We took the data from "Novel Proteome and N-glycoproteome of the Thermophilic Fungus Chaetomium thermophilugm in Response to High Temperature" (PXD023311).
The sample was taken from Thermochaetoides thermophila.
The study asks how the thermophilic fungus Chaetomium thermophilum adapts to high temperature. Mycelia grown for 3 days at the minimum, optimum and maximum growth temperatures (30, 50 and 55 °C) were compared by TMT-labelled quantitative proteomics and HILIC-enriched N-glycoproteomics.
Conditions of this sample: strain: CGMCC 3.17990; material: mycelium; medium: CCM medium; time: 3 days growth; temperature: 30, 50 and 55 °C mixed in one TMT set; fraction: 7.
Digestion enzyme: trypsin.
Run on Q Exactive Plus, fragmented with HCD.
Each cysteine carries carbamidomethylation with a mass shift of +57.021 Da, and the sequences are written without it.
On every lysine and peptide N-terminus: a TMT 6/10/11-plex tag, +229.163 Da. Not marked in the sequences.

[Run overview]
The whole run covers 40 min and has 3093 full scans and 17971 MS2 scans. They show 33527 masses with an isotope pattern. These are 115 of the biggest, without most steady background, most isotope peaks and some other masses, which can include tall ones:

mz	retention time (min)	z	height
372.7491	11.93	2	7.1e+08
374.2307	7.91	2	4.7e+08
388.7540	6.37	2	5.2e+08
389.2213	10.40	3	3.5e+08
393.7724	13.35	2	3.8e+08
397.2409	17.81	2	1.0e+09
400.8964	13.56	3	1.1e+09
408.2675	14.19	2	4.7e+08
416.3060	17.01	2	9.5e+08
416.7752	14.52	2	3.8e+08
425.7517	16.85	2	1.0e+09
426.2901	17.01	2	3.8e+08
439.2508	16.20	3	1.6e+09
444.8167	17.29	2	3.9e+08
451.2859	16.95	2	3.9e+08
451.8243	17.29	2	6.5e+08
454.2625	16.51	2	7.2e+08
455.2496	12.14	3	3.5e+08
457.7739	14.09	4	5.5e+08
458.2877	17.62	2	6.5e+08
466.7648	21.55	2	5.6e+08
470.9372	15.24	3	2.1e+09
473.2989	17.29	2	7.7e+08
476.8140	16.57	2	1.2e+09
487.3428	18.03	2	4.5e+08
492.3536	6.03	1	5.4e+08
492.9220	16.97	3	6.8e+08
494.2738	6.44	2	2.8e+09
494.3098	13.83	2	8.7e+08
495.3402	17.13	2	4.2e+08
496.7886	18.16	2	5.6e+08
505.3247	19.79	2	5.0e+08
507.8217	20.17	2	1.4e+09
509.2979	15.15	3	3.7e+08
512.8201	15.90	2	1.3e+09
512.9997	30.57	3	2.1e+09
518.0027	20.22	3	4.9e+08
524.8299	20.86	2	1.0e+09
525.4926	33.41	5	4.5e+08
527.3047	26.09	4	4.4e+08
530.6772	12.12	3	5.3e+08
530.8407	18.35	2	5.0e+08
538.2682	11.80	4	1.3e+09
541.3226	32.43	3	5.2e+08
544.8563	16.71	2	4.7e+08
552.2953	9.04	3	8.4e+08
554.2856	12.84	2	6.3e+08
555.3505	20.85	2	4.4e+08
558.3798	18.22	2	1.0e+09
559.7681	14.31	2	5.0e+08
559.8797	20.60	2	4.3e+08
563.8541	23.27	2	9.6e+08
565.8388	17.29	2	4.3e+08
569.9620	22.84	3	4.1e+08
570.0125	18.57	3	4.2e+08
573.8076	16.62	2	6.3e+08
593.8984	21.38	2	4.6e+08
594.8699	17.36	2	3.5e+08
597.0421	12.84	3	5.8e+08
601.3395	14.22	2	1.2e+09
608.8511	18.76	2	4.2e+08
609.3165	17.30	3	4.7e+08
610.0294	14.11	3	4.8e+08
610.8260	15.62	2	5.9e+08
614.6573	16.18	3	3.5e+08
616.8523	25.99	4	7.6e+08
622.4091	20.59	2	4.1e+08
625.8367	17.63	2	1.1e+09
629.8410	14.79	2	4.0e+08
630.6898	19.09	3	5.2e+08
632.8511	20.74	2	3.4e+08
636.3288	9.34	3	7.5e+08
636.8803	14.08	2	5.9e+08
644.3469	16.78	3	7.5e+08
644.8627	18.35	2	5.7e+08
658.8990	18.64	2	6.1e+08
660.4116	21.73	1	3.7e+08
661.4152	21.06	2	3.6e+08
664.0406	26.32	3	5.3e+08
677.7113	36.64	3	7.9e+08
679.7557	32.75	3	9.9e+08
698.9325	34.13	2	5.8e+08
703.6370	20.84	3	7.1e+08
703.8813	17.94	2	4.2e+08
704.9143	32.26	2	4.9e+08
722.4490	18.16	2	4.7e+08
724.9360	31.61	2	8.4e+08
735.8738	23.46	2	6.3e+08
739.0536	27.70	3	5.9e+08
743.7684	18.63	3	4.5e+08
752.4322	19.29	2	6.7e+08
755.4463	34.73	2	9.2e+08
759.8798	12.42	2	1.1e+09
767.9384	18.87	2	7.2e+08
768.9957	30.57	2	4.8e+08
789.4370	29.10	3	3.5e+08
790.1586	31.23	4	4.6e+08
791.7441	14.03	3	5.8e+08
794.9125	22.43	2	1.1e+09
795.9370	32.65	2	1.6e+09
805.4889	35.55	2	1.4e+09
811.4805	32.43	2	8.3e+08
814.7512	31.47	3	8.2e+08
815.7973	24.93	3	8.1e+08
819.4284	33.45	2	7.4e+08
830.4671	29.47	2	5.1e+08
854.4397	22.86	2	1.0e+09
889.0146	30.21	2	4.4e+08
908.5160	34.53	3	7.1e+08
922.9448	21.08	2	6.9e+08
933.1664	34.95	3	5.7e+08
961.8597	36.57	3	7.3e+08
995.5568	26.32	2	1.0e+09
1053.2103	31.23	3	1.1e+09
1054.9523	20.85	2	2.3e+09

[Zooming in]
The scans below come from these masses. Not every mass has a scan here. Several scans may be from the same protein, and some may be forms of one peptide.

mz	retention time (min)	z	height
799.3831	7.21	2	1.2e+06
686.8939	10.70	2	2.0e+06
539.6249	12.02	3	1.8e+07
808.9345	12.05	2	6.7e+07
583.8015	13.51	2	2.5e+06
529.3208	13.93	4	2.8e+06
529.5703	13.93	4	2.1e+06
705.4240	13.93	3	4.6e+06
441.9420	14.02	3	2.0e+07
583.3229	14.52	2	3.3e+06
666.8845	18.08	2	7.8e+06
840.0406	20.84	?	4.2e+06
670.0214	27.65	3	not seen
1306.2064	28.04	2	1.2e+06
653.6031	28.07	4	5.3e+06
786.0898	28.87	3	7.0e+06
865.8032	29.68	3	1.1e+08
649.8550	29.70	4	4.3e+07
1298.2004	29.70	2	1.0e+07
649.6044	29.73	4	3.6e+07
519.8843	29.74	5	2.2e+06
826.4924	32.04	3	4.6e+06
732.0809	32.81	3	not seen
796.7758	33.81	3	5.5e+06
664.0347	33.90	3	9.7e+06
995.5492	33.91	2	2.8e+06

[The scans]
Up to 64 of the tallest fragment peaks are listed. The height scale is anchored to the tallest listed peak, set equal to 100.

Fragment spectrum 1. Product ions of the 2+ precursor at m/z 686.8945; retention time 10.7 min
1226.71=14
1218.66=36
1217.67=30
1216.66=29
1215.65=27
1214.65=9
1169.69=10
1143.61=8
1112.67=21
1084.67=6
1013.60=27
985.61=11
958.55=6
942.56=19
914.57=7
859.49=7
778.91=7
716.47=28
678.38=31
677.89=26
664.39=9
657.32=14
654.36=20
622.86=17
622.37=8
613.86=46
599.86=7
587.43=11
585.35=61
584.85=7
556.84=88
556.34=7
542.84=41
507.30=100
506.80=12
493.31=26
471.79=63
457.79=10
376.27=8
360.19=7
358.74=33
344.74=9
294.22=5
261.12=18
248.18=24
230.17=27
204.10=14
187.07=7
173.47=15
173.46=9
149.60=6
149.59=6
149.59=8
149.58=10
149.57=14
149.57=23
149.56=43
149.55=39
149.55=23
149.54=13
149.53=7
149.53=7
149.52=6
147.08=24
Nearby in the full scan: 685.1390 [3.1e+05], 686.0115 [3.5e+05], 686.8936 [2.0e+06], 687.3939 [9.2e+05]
Candidate peptides: {"KEPEAVGGQ": "99%"}
Assignments:
b5++: 507.30
b6++: 556.84
b4++: 471.79
b7++: 585.35
b8++: 613.86
parent-NH3++: 678.38
b2: 716.47
b5: 1013.60
tag ion: 230.17
parent-H2O++: 677.89
y1: 147.08
b6: 1112.67
b4: 942.56
y3: 261.12
y7: 657.32
y2: 204.10
b8: 1226.71
b1: 587.43
a5: 985.61
b7: 1169.69
y4: 360.19
y2-NH3: 187.07
a4: 914.57
a6: 1084.67

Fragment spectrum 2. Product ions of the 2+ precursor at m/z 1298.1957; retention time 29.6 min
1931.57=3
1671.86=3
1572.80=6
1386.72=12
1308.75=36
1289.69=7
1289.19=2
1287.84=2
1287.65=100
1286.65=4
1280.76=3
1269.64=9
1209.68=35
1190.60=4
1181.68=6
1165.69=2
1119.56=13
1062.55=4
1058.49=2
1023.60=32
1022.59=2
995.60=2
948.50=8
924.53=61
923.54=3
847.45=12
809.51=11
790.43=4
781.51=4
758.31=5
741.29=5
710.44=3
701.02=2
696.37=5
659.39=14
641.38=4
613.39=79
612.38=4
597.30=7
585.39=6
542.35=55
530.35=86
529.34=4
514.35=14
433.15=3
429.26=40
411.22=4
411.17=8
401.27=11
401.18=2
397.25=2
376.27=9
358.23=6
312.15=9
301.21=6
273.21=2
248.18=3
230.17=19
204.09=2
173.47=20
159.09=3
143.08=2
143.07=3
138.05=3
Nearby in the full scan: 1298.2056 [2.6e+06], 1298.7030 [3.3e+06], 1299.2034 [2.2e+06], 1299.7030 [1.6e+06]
Candidate peptides: {"AGAIAPVDVWVPAGNTGMEPGK": "99%"}
Assignments:
y11: 1287.65
y3: 530.35
b5: 613.39
b8: 924.53
b4: 542.35
b3: 429.26
b11: 1308.75
b10: 1209.68
b9: 1023.60
tag ion: 230.17
a4: 514.35
y4: 659.39
y9: 1119.56
y12: 1386.72
y6: 847.45
a3: 401.27
b7: 809.51
internal PVD: 312.15
y11-H2O: 1269.64
y1: 376.27
y7: 948.50
internal PVDVW: 597.30
parent-NH3++: 1289.69
b1: 301.21
y13: 1572.80
a5: 585.39
a10: 1181.68
b2: 358.23
internal PVDVWV: 696.37
a7: 781.51
internal PVDV: 411.22
y8: 1062.55
y10: 1190.60
y5: 790.43
y4-H2O: 641.38
b6: 710.44
a11: 1280.76
imm. W: 159.09
y14: 1671.86
a1: 273.21
a9: 995.60
internal DVW: 401.18
parent-H2O++: 1289.19

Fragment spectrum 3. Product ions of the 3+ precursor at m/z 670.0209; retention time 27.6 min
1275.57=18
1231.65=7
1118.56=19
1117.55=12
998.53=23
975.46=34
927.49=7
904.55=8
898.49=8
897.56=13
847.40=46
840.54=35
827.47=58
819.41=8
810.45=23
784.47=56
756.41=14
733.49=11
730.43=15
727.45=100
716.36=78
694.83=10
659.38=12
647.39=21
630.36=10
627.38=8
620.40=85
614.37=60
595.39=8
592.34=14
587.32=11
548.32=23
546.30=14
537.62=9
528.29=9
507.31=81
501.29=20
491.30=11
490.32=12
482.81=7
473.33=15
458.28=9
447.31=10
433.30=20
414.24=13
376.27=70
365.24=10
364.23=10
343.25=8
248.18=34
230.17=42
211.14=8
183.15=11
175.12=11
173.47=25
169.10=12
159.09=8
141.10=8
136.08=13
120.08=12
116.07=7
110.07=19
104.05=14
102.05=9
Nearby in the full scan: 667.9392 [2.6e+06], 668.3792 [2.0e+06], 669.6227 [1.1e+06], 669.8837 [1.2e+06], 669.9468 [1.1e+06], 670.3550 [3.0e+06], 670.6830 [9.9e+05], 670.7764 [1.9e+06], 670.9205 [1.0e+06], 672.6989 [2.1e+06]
Candidate peptides: {"IDEEMQEGNILMK": "99%"}
Assignments:
y3: 620.40
y2: 507.31
b4: 716.36
y1: 376.27
b5: 847.40
tag ion: 230.17
b6: 975.46
b9: 1275.57
imm. M: 104.05
b3: 587.32
y4: 733.49
b2: 458.28
imm. E: 102.05
b1: 343.25
a5: 819.41
y6: 904.55

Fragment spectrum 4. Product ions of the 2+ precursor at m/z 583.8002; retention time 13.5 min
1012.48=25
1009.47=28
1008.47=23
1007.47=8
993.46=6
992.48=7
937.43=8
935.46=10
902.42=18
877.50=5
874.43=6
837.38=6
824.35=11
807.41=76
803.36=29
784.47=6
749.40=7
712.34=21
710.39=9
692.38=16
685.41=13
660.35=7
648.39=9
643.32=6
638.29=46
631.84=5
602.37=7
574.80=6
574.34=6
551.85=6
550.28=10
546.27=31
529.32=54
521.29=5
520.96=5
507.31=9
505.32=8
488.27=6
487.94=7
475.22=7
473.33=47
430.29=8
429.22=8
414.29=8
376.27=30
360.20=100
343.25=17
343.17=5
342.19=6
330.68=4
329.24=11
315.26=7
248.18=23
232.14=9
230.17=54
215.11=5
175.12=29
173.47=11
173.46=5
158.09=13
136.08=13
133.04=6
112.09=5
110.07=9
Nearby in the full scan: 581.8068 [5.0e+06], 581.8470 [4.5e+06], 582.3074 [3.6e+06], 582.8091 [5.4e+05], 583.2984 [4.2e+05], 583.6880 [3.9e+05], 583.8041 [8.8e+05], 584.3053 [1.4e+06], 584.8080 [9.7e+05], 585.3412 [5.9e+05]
Candidate peptides: {"LADYN(deam)QGR": "99%"}
Assignments:
y3: 360.20
b5: 807.41
b3: 529.32
tag ion: 230.17
y5: 638.29
y1: 175.12
b1: 343.25
b4: 692.38
y1-NH3: 158.09
imm. Y: 136.08
y7: 824.35
b6: 935.46
y2: 232.14
b2: 414.29
a1: 315.26
y4: 475.22
b7: 992.48
parent-H2O++: 574.80
y3-H2O: 342.19
y3-NH3: 343.17
imm. R-NH3: 112.09
y2-NH3: 215.11

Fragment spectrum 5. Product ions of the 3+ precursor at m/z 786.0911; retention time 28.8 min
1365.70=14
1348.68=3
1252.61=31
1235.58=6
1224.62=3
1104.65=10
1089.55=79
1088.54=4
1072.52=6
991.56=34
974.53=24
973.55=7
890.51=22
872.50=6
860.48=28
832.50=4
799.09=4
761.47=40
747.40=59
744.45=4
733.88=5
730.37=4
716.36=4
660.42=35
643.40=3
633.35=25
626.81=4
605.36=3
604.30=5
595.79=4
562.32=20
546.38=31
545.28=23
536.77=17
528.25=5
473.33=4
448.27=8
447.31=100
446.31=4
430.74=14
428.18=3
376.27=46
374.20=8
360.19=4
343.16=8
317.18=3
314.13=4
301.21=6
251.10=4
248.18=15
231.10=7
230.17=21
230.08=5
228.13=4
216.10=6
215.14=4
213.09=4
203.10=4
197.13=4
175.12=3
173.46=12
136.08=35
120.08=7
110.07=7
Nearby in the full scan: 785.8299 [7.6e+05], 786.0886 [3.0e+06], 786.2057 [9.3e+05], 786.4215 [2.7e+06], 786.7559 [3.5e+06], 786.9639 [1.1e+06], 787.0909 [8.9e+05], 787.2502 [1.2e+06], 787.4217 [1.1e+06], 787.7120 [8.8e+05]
Candidate peptides: {"AFNANLNDYLTETNVAK": "99%"}
Assignments:
y2: 447.31
b8: 1089.55
b5: 747.40
y1: 376.27
y5: 761.47
imm. Y: 136.08
y4: 660.42
y7: 991.56
b9: 1252.61
y3: 546.38
b6: 860.48
b4: 633.35
b7: 974.53
y6: 890.51
tag ion: 230.17
b3: 562.32
b10: 1365.70
y8: 1104.65
internal LND: 343.16
b2: 448.27
imm. F: 120.08
internal TE: 231.10
y7-H2O: 973.55
b8-NH3: 1072.52
b1: 301.21
y6-H2O: 872.50
internal TN: 216.10
b9-NH3: 1235.58
internal ND: 230.08
y5-NH3: 744.45
internal TE-H2O: 213.09
internal NL: 228.13
internal TE-CO: 203.10
internal LT-H2O: 197.13
internal LT: 215.14
b5-NH3: 730.37
b10-NH3: 1348.68
y4-NH3: 643.40
a9: 1224.62
a4: 605.36

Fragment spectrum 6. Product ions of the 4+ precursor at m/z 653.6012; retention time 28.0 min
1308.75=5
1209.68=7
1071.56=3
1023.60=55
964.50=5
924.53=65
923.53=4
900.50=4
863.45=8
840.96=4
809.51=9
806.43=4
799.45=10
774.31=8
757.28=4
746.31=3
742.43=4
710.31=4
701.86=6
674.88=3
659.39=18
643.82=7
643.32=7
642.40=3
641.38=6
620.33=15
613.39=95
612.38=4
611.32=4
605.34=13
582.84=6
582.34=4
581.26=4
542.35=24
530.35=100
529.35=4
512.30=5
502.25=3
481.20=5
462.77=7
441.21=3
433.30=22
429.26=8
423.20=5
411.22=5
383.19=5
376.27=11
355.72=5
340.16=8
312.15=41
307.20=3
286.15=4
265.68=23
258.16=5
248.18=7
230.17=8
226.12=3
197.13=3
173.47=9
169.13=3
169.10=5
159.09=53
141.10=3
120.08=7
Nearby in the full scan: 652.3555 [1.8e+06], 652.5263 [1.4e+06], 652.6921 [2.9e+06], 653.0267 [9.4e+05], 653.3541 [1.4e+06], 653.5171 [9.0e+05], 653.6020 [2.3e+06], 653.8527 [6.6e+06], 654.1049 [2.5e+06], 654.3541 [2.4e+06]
Relative to scan 2, the neutral mass is about 16.00 Da heavier. The peaks in common include scan 2's b7, b8, b9, b10, b11, y1, y3 and y4. Moved by the same mass: that scan's y5 to 806.43, y6 to 863.45, y7 to 964.50.
Candidate peptides: {"AGAIAPVDVWVPAGNTGM(ox)EPGK": "99%"}
Assignments:
y3: 530.35
b5: 613.39
b8: 924.53
b9: 1023.60
imm. W: 159.09
internal PVD: 312.15
b4: 542.35
y3++: 265.68
y2: 433.30
y4: 659.39
y1: 376.27
y6-CH4SO: 799.45
b7: 809.51
internal PAGN: 340.16
y6: 863.45
b3: 429.26
tag ion: 230.17
b10: 1209.68
y11-NH3++: 643.82
y11-H2O++: 643.32
y4-H2O: 641.38
y12++: 701.86
internal VW-CO: 258.16
b11: 1308.75
internal AP: 169.10
internal APVD: 383.19
internal PVDV: 411.22
y7: 964.50
y5: 806.43
y7-CH4SO: 900.50
y5-CH4SO: 742.43
internal VW: 286.15
internal AP-CO: 141.10
internal PAG: 226.12
y9-CH4SO: 1071.56
internal PV: 197.13
internal PV-CO: 169.13
internal PAGNT: 441.21

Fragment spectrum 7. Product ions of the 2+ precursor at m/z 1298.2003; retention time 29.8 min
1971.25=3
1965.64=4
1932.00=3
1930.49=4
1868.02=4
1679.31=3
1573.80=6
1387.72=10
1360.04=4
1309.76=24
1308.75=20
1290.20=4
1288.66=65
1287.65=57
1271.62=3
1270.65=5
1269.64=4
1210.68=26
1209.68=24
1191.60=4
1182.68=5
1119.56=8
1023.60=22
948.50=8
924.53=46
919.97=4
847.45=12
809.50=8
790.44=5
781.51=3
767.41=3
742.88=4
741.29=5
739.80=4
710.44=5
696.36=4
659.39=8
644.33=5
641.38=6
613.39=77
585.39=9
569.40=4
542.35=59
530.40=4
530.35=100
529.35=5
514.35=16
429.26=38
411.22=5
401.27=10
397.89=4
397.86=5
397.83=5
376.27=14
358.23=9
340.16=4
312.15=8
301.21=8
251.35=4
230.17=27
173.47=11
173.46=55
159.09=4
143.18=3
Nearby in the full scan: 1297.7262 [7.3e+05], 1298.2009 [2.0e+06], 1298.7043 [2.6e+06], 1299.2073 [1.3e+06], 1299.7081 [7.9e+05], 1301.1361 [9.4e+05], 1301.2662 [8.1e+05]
Same precursor as scan 2 and at about the same time. Recurring here: scan 2's y1, y3, y4, y5, y6, y7, y9 and y11.
Candidate peptides: {"AGAIAPVDVWVPAGNTGMEPGK": "99%"}
Assignments:
y3: 530.35
b5: 613.39
y11 iso1: 1288.66
b4: 542.35
y11: 1287.65
b8: 924.53
b3: 429.26
tag ion: 230.17
b10 iso1: 1210.68
b11 iso1: 1309.76
b10: 1209.68
b9: 1023.60
b11: 1308.75
a4: 514.35
y1: 376.27
y6: 847.45
a3: 401.27
b2: 358.23
a5: 585.39
b1: 301.21
y9: 1119.56
y4: 659.39
internal PVD: 312.15
y7: 948.50
b7: 809.50
y4-H2O: 641.38
y11-H2O iso1: 1270.65
internal PVDV: 411.22
b6: 710.44
y11++: 644.33
y5: 790.44
y11-H2O: 1269.64
internal PVDVWV: 696.36
imm. W: 159.09
internal PAGN: 340.16
a7: 781.51

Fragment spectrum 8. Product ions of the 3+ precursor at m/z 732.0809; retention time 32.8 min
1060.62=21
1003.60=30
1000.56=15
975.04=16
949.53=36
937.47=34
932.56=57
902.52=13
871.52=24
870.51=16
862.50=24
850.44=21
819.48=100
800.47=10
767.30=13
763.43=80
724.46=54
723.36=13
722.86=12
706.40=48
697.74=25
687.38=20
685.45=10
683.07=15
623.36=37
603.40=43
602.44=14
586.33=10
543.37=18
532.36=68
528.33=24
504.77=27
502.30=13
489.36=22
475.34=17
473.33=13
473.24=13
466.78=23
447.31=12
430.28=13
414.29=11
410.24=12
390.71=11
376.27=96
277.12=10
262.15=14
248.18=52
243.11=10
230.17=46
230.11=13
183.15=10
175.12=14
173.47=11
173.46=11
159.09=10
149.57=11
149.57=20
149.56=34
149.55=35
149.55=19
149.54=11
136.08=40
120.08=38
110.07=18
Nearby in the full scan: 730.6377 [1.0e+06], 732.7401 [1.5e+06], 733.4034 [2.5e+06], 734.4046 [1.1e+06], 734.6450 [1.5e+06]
Candidate peptides: {"AIYELLAGNASVCAGVK": "99%"}
Assignments:
b5: 819.48
y1: 376.27
y5: 763.43
y3: 532.36
b6: 932.56
b4: 706.40
tag ion: 230.17
y4: 603.40
imm. Y: 136.08
y7: 949.53
b7: 1003.60
y6: 862.50
b8: 1060.62
y2: 475.34
b2: 414.29
internal AGN: 243.11

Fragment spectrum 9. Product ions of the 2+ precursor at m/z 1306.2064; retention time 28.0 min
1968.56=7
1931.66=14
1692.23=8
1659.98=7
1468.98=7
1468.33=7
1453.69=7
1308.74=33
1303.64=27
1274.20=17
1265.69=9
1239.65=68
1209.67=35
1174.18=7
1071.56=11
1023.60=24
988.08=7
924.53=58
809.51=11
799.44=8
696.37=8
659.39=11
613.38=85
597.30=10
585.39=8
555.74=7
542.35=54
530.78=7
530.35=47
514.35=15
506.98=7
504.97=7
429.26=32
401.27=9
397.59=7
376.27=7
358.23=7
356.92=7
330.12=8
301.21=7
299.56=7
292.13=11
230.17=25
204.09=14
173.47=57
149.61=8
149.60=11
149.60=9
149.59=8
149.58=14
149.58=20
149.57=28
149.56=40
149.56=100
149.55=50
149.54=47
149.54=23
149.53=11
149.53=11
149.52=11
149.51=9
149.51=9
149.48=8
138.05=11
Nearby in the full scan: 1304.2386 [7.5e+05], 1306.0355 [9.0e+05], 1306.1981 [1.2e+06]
The same neutral mass as scan 6, at another charge and at about the same time. Shared peaks include scan 6's b7, b8, b9, b10, b11, y1, y3 and y4.
Candidate peptides: {"AGAIAPVDVWVPAGNTGM(ox)EPGK": "90%"}
Assignments:
b5: 613.38
y11-CH4SO: 1239.65
b8: 924.53
b4: 542.35
y3: 530.35
b10: 1209.67
b11: 1308.74
b3: 429.26
y11: 1303.64
tag ion: 230.17
b9: 1023.60
parent-CH4SO++: 1274.20
a4: 514.35
y9-CH4SO: 1071.56
y4: 659.39
b7: 809.51
internal PVDVW: 597.30
a3: 401.27
a5: 585.39
internal PVDVWV: 696.37
y1: 376.27
b2: 358.23
b1: 301.21

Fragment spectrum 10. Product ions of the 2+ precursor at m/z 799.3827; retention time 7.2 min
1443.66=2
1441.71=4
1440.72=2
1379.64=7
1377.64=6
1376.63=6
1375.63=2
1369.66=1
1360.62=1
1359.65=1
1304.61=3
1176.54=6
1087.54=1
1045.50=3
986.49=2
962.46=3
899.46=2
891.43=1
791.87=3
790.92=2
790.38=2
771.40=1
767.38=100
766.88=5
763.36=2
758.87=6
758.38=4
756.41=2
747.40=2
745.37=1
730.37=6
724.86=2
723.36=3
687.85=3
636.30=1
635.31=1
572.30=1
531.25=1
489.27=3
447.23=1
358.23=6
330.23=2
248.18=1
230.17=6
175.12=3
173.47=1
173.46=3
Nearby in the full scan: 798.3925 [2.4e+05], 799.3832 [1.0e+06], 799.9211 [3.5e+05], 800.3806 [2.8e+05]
Candidate peptides: {"QMM(ox)AQQSTGSGAR": "90%"}
Assignments:
parent-CH4SO++: 767.38
y12-CH4SO: 1176.54
tag ion: 230.17
b1: 358.23
y11-CH4SO: 1045.50
y10: 962.46
y1: 175.12
b2: 489.27
a1: 330.23
b7-CH4SO: 986.49
y8: 763.36
b6-CH4SO: 899.46
parent-H2O++: 790.38
y5: 447.23
y9: 891.43
b3-CH4SO: 572.30
y7: 635.31
b12-CH4SO: 1359.65
b5-CH4SO: 771.40
y6-NH3: 531.25
b3: 636.30
b8-CH4SO: 1087.54

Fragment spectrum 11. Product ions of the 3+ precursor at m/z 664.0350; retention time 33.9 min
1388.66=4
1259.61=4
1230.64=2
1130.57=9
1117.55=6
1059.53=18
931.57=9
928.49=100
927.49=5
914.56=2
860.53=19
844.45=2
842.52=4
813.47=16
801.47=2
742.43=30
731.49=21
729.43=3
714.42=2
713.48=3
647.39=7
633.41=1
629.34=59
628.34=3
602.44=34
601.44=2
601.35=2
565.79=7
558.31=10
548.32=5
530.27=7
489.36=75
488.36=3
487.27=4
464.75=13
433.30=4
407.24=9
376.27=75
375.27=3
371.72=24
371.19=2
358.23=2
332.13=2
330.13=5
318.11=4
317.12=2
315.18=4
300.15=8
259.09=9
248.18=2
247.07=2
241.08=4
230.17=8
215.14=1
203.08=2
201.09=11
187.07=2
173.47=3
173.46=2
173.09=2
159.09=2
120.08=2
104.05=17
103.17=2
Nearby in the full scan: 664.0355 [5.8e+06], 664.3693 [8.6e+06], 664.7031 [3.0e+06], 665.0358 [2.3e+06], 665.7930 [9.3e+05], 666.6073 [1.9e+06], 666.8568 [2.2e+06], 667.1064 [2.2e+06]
Candidate peptides: {"QEAAIADMAEELIK": "99%"}
Assignments:
b7: 928.49
y2: 489.36
y1: 376.27
b4: 629.34
y3: 602.44
b5: 742.43
y4: 731.49
y5: 860.53
b8: 1059.53
imm. M: 104.05
b6: 813.47
internal EA: 201.09
b3: 558.31
b9: 1130.57
y6: 931.57
internal EE: 259.09
tag ion: 230.17
internal IAD: 300.15
internal AEE: 330.13
b2: 487.27
y5-H2O: 842.52
internal ADM: 318.11
b11: 1388.66
b10: 1259.61
internal EE-H2O: 241.08
y4-H2O: 713.48
internal MA: 203.08
internal MAE: 332.13
internal DM: 247.07
a4: 601.35
b1: 358.23
internal EA-CO: 173.09
internal AIAD: 371.19
internal AD: 187.07

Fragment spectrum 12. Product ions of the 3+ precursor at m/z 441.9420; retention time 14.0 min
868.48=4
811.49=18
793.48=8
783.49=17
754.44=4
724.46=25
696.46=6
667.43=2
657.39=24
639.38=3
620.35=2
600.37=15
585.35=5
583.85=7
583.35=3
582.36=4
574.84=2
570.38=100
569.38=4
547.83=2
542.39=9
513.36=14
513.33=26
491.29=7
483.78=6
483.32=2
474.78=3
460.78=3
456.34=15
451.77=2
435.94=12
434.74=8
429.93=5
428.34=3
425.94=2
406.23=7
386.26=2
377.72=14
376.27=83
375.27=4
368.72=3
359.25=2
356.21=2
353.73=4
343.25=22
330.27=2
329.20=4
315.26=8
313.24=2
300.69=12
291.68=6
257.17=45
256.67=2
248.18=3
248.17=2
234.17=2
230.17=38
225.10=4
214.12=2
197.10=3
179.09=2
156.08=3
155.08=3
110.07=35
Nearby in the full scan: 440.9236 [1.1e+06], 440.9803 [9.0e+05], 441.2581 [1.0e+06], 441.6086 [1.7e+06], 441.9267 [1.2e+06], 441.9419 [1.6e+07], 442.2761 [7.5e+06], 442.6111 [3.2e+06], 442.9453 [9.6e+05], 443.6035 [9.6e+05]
Candidate peptides: {"LLGGPGSHK": "99%"}
Assignments:
b4: 570.38
y1: 376.27
y2++: 257.17
tag ion: 230.17
imm. H: 110.07
y2: 513.33
b6: 724.46
y4: 657.39
b1: 343.25
b7: 811.49
a7: 783.49
b2: 456.34
y3: 600.37
y5++: 377.72
b3: 513.36
y3++: 300.69
parent-H2O+++: 435.94
a4: 542.39
a1: 315.26
b7-H2O: 793.48
y7++: 434.74
y8++: 491.29
y6++: 406.23
y3-H2O++: 291.68
a6: 696.46
internal SH: 225.10
y5: 754.44
y3-H2O: 582.36
y7: 868.48
y4++: 329.20
y4-H2O: 639.38
b8++: 474.78
internal GP: 155.08
internal SH-CO: 197.10
a2: 428.34
y5-H2O++: 368.72
b5: 667.43
y1-NH3: 359.25

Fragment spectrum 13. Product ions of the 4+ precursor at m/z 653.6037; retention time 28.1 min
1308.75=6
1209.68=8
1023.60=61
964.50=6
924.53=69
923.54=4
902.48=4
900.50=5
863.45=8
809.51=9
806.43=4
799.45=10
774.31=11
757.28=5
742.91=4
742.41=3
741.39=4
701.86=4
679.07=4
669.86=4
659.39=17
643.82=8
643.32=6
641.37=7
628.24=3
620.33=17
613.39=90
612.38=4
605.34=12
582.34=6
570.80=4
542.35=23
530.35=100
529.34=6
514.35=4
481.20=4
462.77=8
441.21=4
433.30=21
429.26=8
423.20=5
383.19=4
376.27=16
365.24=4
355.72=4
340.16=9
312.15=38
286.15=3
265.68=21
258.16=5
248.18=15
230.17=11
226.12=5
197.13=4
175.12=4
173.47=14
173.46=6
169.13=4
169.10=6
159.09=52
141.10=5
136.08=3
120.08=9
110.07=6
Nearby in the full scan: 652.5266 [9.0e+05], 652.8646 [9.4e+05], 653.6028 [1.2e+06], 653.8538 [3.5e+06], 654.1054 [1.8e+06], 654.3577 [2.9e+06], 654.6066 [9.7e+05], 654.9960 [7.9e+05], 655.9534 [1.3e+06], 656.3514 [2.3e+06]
The same precursor as scan 6 and at about the same time. Shared peaks include scan 6's y2, y3, y3++, y4, y5, y6, y7 and y12++.
Candidate peptides: {"AGAIAPVDVWVPAGNTGM(ox)EPGK": "99%"}
Assignments:
y3: 530.35
b5: 613.39
b8: 924.53
b9: 1023.60
imm. W: 159.09
internal PVD: 312.15
b4: 542.35
y3++: 265.68
y2: 433.30
y4: 659.39
y1: 376.27
tag ion: 230.17
y6-CH4SO: 799.45
b7: 809.51
internal PAGN: 340.16
b10: 1209.68
y6: 863.45
b3: 429.26
y11-NH3++: 643.82
y4-H2O: 641.37
b11: 1308.75
internal AP: 169.10
y11-H2O++: 643.32
y7: 964.50
internal PAG: 226.12
internal AP-CO: 141.10
y7-CH4SO: 900.50
internal VW-CO: 258.16
internal APVD: 383.19
internal PAGNT: 441.21
y12++: 701.86
internal PV: 197.13
y12-CH4SO++: 669.86
y5: 806.43
a4: 514.35
internal PV-CO: 169.13
internal VW: 286.15

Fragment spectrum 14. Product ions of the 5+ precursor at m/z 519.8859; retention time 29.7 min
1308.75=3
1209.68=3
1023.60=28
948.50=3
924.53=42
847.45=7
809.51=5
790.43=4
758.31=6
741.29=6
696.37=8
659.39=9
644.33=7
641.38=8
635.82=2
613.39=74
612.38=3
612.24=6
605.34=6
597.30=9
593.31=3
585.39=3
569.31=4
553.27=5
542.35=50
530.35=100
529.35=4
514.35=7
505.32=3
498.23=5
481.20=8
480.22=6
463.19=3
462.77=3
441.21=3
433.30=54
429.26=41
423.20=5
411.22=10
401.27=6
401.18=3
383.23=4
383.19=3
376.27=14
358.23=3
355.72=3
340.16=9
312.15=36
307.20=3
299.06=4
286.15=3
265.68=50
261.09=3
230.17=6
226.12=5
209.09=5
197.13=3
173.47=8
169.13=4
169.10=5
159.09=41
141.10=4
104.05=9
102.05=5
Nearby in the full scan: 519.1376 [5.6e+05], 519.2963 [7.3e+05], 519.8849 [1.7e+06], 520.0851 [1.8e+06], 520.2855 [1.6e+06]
The same neutral mass as scan 7, in a different charge state and at about the same time. Shared peaks include scan 7's b11, y1, y3, y4, y5, y6, y7 and y11++.
Candidate peptides: {"AGAIAPVDVWVPAGNTGMEPGK": "99%"}
Assignments:
y3: 530.35
b5: 613.39
y2: 433.30
b4: 542.35
y3++: 265.68
b8: 924.53
imm. W: 159.09
b3: 429.26
internal PVD: 312.15
b9: 1023.60
y1: 376.27
internal PVDV: 411.22
internal PVDVW: 597.30
internal PAGN: 340.16
y4: 659.39
imm. M: 104.05
internal PVDVWV: 696.37
y4-H2O: 641.38
y11++: 644.33
y6: 847.45
a4: 514.35
tag ion: 230.17
a3: 401.27
internal AP: 169.10
imm. E: 102.05
b7: 809.51
internal PAGNTG: 498.23
internal PAG: 226.12
internal PV-CO: 169.13
internal AP-CO: 141.10
y5: 790.43
b2: 358.23
a5: 585.39
b11: 1308.75
y7: 948.50
internal APVD: 383.19
internal DVW: 401.18
internal PV: 197.13
internal ME: 261.09
b10: 1209.68
internal VW: 286.15
internal PAGNT: 441.21

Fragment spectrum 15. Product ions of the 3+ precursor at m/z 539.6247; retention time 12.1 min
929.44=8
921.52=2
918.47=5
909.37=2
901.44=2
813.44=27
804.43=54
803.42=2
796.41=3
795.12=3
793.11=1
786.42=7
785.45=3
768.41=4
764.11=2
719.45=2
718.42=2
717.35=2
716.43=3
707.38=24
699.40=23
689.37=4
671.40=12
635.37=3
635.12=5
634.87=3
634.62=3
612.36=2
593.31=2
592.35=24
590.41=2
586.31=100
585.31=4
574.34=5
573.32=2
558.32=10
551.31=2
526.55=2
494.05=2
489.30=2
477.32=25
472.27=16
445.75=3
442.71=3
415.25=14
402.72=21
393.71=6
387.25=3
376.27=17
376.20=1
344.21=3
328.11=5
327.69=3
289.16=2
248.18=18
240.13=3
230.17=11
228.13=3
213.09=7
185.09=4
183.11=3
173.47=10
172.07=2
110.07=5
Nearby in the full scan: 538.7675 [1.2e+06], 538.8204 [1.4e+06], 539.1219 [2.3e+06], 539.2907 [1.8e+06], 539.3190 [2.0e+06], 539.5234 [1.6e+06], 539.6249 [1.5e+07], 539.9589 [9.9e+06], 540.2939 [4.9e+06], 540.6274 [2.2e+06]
Candidate peptides: {"GGAGNINPDDTK": "99%"}
Assignments:
b5: 586.31
y5: 804.43
b7: 813.44
y2: 477.32
y3: 592.35
y4: 707.38
b6: 699.40
y5++: 402.72
y1: 376.27
b4: 472.27
b3: 415.25
a6: 671.40
tag ion: 230.17
a5: 558.32
y5-H2O: 786.42
internal PD: 213.09
y5-H2O++: 393.71
y6: 918.47
internal PDD: 328.11
y3-H2O: 574.34
internal PD-CO: 185.09
y4-H2O: 689.37
a7: 785.45
b7-NH3: 796.41
b2: 344.21
internal NI: 228.13
a3: 387.25
y6-NH3: 901.44
internal GN: 172.07

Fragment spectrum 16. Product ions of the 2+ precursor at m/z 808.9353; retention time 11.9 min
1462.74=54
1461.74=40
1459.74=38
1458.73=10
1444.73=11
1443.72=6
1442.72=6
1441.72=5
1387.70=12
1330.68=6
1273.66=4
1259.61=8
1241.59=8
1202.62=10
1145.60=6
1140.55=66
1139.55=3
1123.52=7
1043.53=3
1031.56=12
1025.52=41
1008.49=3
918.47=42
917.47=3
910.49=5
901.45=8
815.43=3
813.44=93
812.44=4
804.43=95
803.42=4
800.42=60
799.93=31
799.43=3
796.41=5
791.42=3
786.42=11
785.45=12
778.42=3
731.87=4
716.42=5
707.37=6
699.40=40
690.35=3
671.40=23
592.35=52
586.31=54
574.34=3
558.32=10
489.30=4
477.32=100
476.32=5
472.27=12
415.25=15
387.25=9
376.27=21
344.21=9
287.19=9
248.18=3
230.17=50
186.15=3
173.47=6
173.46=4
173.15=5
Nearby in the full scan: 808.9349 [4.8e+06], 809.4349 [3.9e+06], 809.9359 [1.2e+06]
Same neutral mass as scan 15, at another charge and at about the same time. Recurring here: that scan's b6, b7, y1, y2, y3, y4, y5 and y6.
Candidate peptides: {"GGAGNINPDDTK": "99%"}
Assignments:
y2: 477.32
y5: 804.43
b7: 813.44
b10: 1140.55
parent-NH3++: 800.42
b5: 586.31
y3: 592.35
tag ion: 230.17
y6: 918.47
b9: 1025.52
b6: 699.40
parent-H2O++: 799.93
a6: 671.40
y1: 376.27
b3: 415.25
y7: 1031.56
a7: 785.45
b4: 472.27
y5-H2O: 786.42
y9: 1202.62
a5: 558.32
b1: 287.19
b2: 344.21
a3: 387.25
y6-NH3: 901.45
b11: 1241.59
b10-NH3: 1123.52
y11: 1330.68
y8: 1145.60
y4: 707.37
b7-NH3: 796.41
b8: 910.49
y10: 1273.66
y3-H2O: 574.34
y4-NH3: 690.35
b9-NH3: 1008.49

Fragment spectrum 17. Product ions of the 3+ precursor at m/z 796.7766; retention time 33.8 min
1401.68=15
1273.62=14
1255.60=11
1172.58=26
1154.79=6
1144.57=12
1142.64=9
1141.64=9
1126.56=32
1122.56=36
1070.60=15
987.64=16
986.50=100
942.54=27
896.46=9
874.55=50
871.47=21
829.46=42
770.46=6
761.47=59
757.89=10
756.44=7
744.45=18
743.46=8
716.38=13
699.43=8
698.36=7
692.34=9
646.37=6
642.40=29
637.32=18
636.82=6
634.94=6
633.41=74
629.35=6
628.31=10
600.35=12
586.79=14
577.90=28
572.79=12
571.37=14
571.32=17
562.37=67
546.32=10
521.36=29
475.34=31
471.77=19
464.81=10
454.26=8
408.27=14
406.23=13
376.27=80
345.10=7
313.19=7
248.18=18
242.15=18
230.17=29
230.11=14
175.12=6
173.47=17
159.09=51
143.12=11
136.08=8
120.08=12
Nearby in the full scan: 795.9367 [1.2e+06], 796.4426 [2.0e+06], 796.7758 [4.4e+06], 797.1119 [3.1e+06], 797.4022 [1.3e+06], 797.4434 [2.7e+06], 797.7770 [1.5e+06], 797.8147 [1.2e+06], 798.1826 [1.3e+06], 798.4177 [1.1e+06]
Candidate peptides: {"IEVAGGDDWTQILQASVK": "99%"}
Assignments:
b8: 986.50
y1: 376.27
y4: 633.41
y3: 562.37
y5: 761.47
imm. W: 159.09
y6: 874.55
y2: 475.34
b4: 642.40
tag ion: 230.17
b9: 1172.58
b7: 871.47
internal QI: 242.15
y5-NH3: 744.45
y7: 987.64
b11: 1401.68
b10: 1273.62
b3: 571.37
internal TQ: 230.11
b5: 699.43
y5-H2O: 743.46
internal GGDD: 345.10
internal LQA: 313.19
b6: 756.44

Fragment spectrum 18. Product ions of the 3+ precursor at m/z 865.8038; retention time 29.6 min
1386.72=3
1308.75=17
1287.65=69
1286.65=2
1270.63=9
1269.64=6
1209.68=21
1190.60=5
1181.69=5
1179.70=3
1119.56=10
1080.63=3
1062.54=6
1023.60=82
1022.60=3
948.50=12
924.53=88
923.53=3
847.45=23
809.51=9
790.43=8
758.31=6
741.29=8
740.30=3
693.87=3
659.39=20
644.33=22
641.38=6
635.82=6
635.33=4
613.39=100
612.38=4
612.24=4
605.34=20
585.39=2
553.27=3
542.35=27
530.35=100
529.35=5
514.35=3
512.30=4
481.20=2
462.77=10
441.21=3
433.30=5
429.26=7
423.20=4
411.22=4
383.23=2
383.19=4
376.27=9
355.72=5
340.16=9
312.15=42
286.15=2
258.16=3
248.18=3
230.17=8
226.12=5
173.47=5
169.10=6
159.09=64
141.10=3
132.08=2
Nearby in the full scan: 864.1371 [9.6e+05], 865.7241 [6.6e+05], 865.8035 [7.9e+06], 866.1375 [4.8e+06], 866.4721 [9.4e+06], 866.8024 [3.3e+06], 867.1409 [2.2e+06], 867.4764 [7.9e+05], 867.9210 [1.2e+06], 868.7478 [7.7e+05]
Same neutral mass as scan 7, at another charge and at about the same time. Recurring here: scan 7's y3, y4, y5, y6, y7, y9, y11 and y11++.
Candidate peptides: {"AGAIAPVDVWVPAGNTGMEPGK": "99%"}
Assignments:
y3: 530.35
b5: 613.39
b8: 924.53
b9: 1023.60
y11: 1287.65
imm. W: 159.09
internal PVD: 312.15
b4: 542.35
y6: 847.45
y11++: 644.33
b10: 1209.68
y4: 659.39
b11: 1308.75
y7: 948.50
y9: 1119.56
b7: 809.51
y1: 376.27
y11-NH3: 1270.63
internal PAGN: 340.16
tag ion: 230.17
y5: 790.43
b3: 429.26
y8: 1062.54
y11-H2O: 1269.64
y4-H2O: 641.38
internal AP: 169.10
y11-NH3++: 635.82
internal PAG: 226.12
a10: 1181.69
y10: 1190.60
y2: 433.30
internal APVD: 383.19
internal PVDV: 411.22
y11-H2O++: 635.33
internal PAGNT: 441.21
internal AP-CO: 141.10
internal VW-CO: 258.16
y12++: 693.87
a4: 514.35
y12: 1386.72
internal VW: 286.15
a5: 585.39

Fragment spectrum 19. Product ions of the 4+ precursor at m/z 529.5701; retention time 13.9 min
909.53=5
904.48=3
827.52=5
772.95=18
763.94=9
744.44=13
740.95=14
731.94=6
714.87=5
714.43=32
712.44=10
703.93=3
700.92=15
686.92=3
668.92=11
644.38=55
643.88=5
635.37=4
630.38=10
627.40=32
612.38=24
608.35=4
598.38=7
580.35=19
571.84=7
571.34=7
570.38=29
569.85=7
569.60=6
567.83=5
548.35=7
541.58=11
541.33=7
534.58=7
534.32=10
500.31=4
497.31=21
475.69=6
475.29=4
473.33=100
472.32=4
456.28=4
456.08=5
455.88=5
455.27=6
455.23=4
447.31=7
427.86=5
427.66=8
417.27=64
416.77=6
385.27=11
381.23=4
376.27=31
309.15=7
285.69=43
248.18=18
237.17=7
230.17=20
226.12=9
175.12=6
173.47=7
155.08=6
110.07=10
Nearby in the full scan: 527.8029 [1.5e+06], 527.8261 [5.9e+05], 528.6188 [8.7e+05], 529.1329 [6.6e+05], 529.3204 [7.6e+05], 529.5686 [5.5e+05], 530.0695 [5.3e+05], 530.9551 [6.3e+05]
Candidate peptides: {"M(ox)VKPQTQLSGPPK as its M+1 isotope": "99%"}
Assignments:
y2: 473.33
b3++: 417.27
b7++: 644.38
y3++: 285.69
y4: 627.40
y5: 714.43
y1: 376.27
y3: 570.38
tag ion: 230.17
b6++: 580.35
b10++: 772.95
b8++: 700.92
b9++: 744.44
internal PQ: 226.12
b10-H2O++: 763.94
b6-H2O++ iso1: 571.84
y2++: 237.17
b6-H2O++: 571.34
internal GP: 155.08
y6: 827.52
b7-H2O++: 635.37
internal PQTQ: 455.23

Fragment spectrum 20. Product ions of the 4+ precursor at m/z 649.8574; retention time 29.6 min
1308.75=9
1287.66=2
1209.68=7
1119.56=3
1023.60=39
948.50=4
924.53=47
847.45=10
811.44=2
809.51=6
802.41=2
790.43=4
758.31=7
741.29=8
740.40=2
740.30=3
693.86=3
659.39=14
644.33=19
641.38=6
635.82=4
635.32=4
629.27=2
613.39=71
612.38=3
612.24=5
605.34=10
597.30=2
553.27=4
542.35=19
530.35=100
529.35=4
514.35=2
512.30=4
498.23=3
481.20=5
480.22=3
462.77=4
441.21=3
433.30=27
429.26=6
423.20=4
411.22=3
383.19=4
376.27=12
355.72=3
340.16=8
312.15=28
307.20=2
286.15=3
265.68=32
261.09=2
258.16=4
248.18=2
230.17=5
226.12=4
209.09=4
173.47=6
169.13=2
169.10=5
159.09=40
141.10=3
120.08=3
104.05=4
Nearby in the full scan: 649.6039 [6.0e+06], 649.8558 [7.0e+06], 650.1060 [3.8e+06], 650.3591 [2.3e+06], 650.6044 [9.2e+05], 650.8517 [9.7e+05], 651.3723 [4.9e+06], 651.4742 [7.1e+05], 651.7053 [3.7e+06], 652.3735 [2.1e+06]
Candidate peptides: {"AGAIAPVDVWVPAGNTGMEPGK as its M+1 isotope": "99%"}
Assignments:
y3: 530.35
b5: 613.39
b8: 924.53
imm. W: 159.09
b9: 1023.60
y3++: 265.68
internal PVD: 312.15
y2: 433.30
y11++: 644.33
b4: 542.35
y4: 659.39
y1: 376.27
y6: 847.45
b11: 1308.75
internal PAGN: 340.16
b10: 1209.68
b3: 429.26
y4-H2O: 641.38
b7: 809.51
tag ion: 230.17
internal AP: 169.10
y5: 790.43
y7: 948.50
y11-NH3++: 635.82
internal VW-CO: 258.16
y11-H2O++: 635.32
internal PAG: 226.12
internal APVD: 383.19
imm. M: 104.05
internal AP-CO: 141.10
internal PVDV: 411.22
internal PAGNT: 441.21
y9: 1119.56
y12++: 693.86
internal VW: 286.15
internal PAGNTG: 498.23
a4: 514.35
internal PVDVW: 597.30
y11: 1287.66
internal ME: 261.09

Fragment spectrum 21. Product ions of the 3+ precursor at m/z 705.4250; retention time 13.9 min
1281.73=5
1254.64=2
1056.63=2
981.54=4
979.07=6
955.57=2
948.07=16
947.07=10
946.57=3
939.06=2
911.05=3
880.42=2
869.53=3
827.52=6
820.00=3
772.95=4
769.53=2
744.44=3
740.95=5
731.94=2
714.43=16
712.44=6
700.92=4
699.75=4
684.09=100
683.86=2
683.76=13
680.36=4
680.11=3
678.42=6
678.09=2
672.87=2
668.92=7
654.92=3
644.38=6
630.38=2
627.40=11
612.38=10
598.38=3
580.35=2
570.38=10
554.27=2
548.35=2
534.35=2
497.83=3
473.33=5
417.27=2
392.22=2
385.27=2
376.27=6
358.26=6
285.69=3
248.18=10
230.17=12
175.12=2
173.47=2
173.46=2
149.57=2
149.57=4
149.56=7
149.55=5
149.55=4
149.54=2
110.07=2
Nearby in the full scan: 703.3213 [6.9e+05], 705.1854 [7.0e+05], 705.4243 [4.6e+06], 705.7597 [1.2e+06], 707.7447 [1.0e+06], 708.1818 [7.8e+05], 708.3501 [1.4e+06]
Candidate peptides: {"M(ox)VKPQTQLSGPPK": "99%"}
Assignments:
parent-CH4SO+++: 684.09
y5: 714.43
tag ion: 230.17
y4: 627.40
y3: 570.38
y6: 827.52
b7++: 644.38
y1-H2O: 358.26
y1: 376.27
y2: 473.33
y10: 1281.73
b8++: 700.92
b10++: 772.95
parent-NH3+++: 699.75
b9++: 744.44
y11++: 820.00
y12++: 869.53
y3++: 285.69
y8: 1056.63
y7: 955.57
b3++: 417.27
b6++: 580.35
b3-CH4SO: 769.53

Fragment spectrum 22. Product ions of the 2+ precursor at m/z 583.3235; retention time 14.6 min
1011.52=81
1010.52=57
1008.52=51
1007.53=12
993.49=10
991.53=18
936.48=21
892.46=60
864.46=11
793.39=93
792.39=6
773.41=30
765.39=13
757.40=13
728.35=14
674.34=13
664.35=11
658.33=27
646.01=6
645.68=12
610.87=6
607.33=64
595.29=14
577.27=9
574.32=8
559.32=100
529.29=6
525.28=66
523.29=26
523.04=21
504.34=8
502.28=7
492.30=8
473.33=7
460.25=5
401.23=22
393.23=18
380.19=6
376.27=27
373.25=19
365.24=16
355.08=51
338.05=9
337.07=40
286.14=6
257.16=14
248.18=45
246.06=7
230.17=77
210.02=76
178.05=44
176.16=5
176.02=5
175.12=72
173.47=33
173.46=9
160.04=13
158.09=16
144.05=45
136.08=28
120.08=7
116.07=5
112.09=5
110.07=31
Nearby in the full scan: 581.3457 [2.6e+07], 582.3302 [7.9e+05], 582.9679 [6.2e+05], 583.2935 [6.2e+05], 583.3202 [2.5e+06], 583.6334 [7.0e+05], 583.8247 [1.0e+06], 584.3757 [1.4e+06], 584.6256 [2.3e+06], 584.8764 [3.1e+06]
Candidate peptides: {"YVDGEVVR": "99%"}
Assignments:
y5: 559.32
b5: 793.39
tag ion: 230.17
y1: 175.12
b3: 607.33
b6: 892.46
y7: 773.41
imm. Y: 136.08
y3: 373.25
b7: 991.53
b1: 393.23
a1: 365.24
y1-NH3: 158.09
y2-NH3: 257.16
y6: 674.34
a5: 765.39
b4: 664.35
a6: 864.46
b2: 492.30
parent-H2O++: 574.32
internal GEV: 286.14
imm. R-NH3: 112.09

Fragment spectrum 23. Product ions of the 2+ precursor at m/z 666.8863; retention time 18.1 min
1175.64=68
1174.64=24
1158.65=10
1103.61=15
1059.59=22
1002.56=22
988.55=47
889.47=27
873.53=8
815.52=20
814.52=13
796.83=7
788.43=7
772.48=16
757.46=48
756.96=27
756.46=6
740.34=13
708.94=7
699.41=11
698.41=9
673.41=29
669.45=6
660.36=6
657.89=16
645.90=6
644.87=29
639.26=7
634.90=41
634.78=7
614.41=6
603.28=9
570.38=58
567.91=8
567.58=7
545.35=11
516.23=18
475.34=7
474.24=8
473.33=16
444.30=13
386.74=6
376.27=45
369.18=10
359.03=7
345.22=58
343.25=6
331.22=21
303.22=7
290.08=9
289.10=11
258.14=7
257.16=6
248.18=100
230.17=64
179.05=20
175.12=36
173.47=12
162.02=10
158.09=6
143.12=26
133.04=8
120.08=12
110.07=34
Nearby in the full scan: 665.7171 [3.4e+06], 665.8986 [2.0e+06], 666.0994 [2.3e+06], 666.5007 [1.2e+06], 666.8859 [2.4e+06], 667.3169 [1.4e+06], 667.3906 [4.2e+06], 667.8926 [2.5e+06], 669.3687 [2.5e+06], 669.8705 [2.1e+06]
Candidate peptides: {"TITQVTDAVR": "99%"}
Assignments:
tag ion: 230.17
y3: 345.22
b7: 988.55
y1: 175.12
b4: 673.41
y8: 889.47
y9: 1002.56
b8: 1059.59
b1: 331.22
parent-H2O++: 657.89
b5: 772.48
b2: 444.30
b3: 545.35
b9: 1158.65
b6: 873.53
y7: 788.43
a1: 303.22
y6: 660.36
y2-NH3: 257.16
y1-NH3: 158.09

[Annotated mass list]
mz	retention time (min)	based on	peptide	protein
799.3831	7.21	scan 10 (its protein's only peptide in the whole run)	QMM(ox)AQQSTGSGAR	Uncharacterized protein (G0SDL5) (rests on one peptide)
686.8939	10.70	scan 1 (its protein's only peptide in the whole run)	KEPEAVGGQ	Putative fatty acid binding protein (G0S8K5) (rests on one peptide)
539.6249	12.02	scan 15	GGAGNINPDDTK	Uncharacterized protein (G0SCI7)
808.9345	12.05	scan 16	GGAGNINPDDTK	Uncharacterized protein (G0SCI7)
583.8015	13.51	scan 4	LADYN(deam)QGR	NUP145
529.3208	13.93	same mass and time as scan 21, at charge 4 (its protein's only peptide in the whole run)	M(ox)VKPQTQLSGPPK	Amine oxidase domain-containing protein (G0SCL6) (rests on one peptide)
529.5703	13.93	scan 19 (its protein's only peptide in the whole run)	M(ox)VKPQTQLSGPPK as its M+1 isotope	Amine oxidase domain-containing protein (G0SCL6) (rests on one peptide)
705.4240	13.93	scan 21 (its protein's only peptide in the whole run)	M(ox)VKPQTQLSGPPK	Amine oxidase domain-containing protein (G0SCL6) (rests on one peptide)
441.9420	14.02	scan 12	LLGGPGSHK	NUP145
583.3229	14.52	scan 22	YVDGEVVR	Uncharacterized protein (G0SCI7)
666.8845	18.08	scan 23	TITQVTDAVR	T-complex protein 1 subunit zeta (G0S2Z9)
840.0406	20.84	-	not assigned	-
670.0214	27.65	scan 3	IDEEMQEGNILMK	SEY1
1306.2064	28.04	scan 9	AGAIAPVDVWVPAGNTGM(ox)EPGK	60S acidic ribosomal protein P0 (G0SGP3)
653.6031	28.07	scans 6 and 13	AGAIAPVDVWVPAGNTGM(ox)EPGK	60S acidic ribosomal protein P0 (G0SGP3)
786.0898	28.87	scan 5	AFNANLNDYLTETNVAK	SEY1
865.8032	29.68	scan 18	AGAIAPVDVWVPAGNTGMEPGK	60S acidic ribosomal protein P0 (G0SGP3)
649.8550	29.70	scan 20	AGAIAPVDVWVPAGNTGMEPGK as its M+1 isotope	60S acidic ribosomal protein P0 (G0SGP3)
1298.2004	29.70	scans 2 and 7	AGAIAPVDVWVPAGNTGMEPGK	60S acidic ribosomal protein P0 (G0SGP3)
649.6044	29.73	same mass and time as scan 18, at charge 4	AGAIAPVDVWVPAGNTGMEPGK	60S acidic ribosomal protein P0 (G0SGP3)
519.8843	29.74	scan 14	AGAIAPVDVWVPAGNTGMEPGK	60S acidic ribosomal protein P0 (G0SGP3)
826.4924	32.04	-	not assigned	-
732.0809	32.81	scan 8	AIYELLAGNASVCAGVK	NUP145
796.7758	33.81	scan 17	IEVAGGDDWTQILQASVK	NUP145
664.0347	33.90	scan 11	QEAAIADMAEELIK	NUP145
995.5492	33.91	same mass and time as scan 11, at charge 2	QEAAIADMAEELIK	NUP145

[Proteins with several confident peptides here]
- Scans 3 and 5: 2 peptides of GB1/RHD3-type G domain-containing protein (SEY1, G0RYQ1, Chaetomium thermophilum). These scans cover residues 29-45 and 596-608 of its 859 residues.
- Scans 4, 8, 11, 12 and 17: 5 peptides of Nucleoporin NUP145 (NUP145, G0SAK3, Chaetomium thermophilum). These scans cover residues 213-220, 723-731, 1161-1178, 1440-1456 and 1747-1760 of its 1793 residues.
- Scans 15, 16 and 22: 2 peptides of Uncharacterized protein (CTHT_0057380, G0SCI7, Chaetomium thermophilum). These scans cover residues 11-30 of its 133 residues.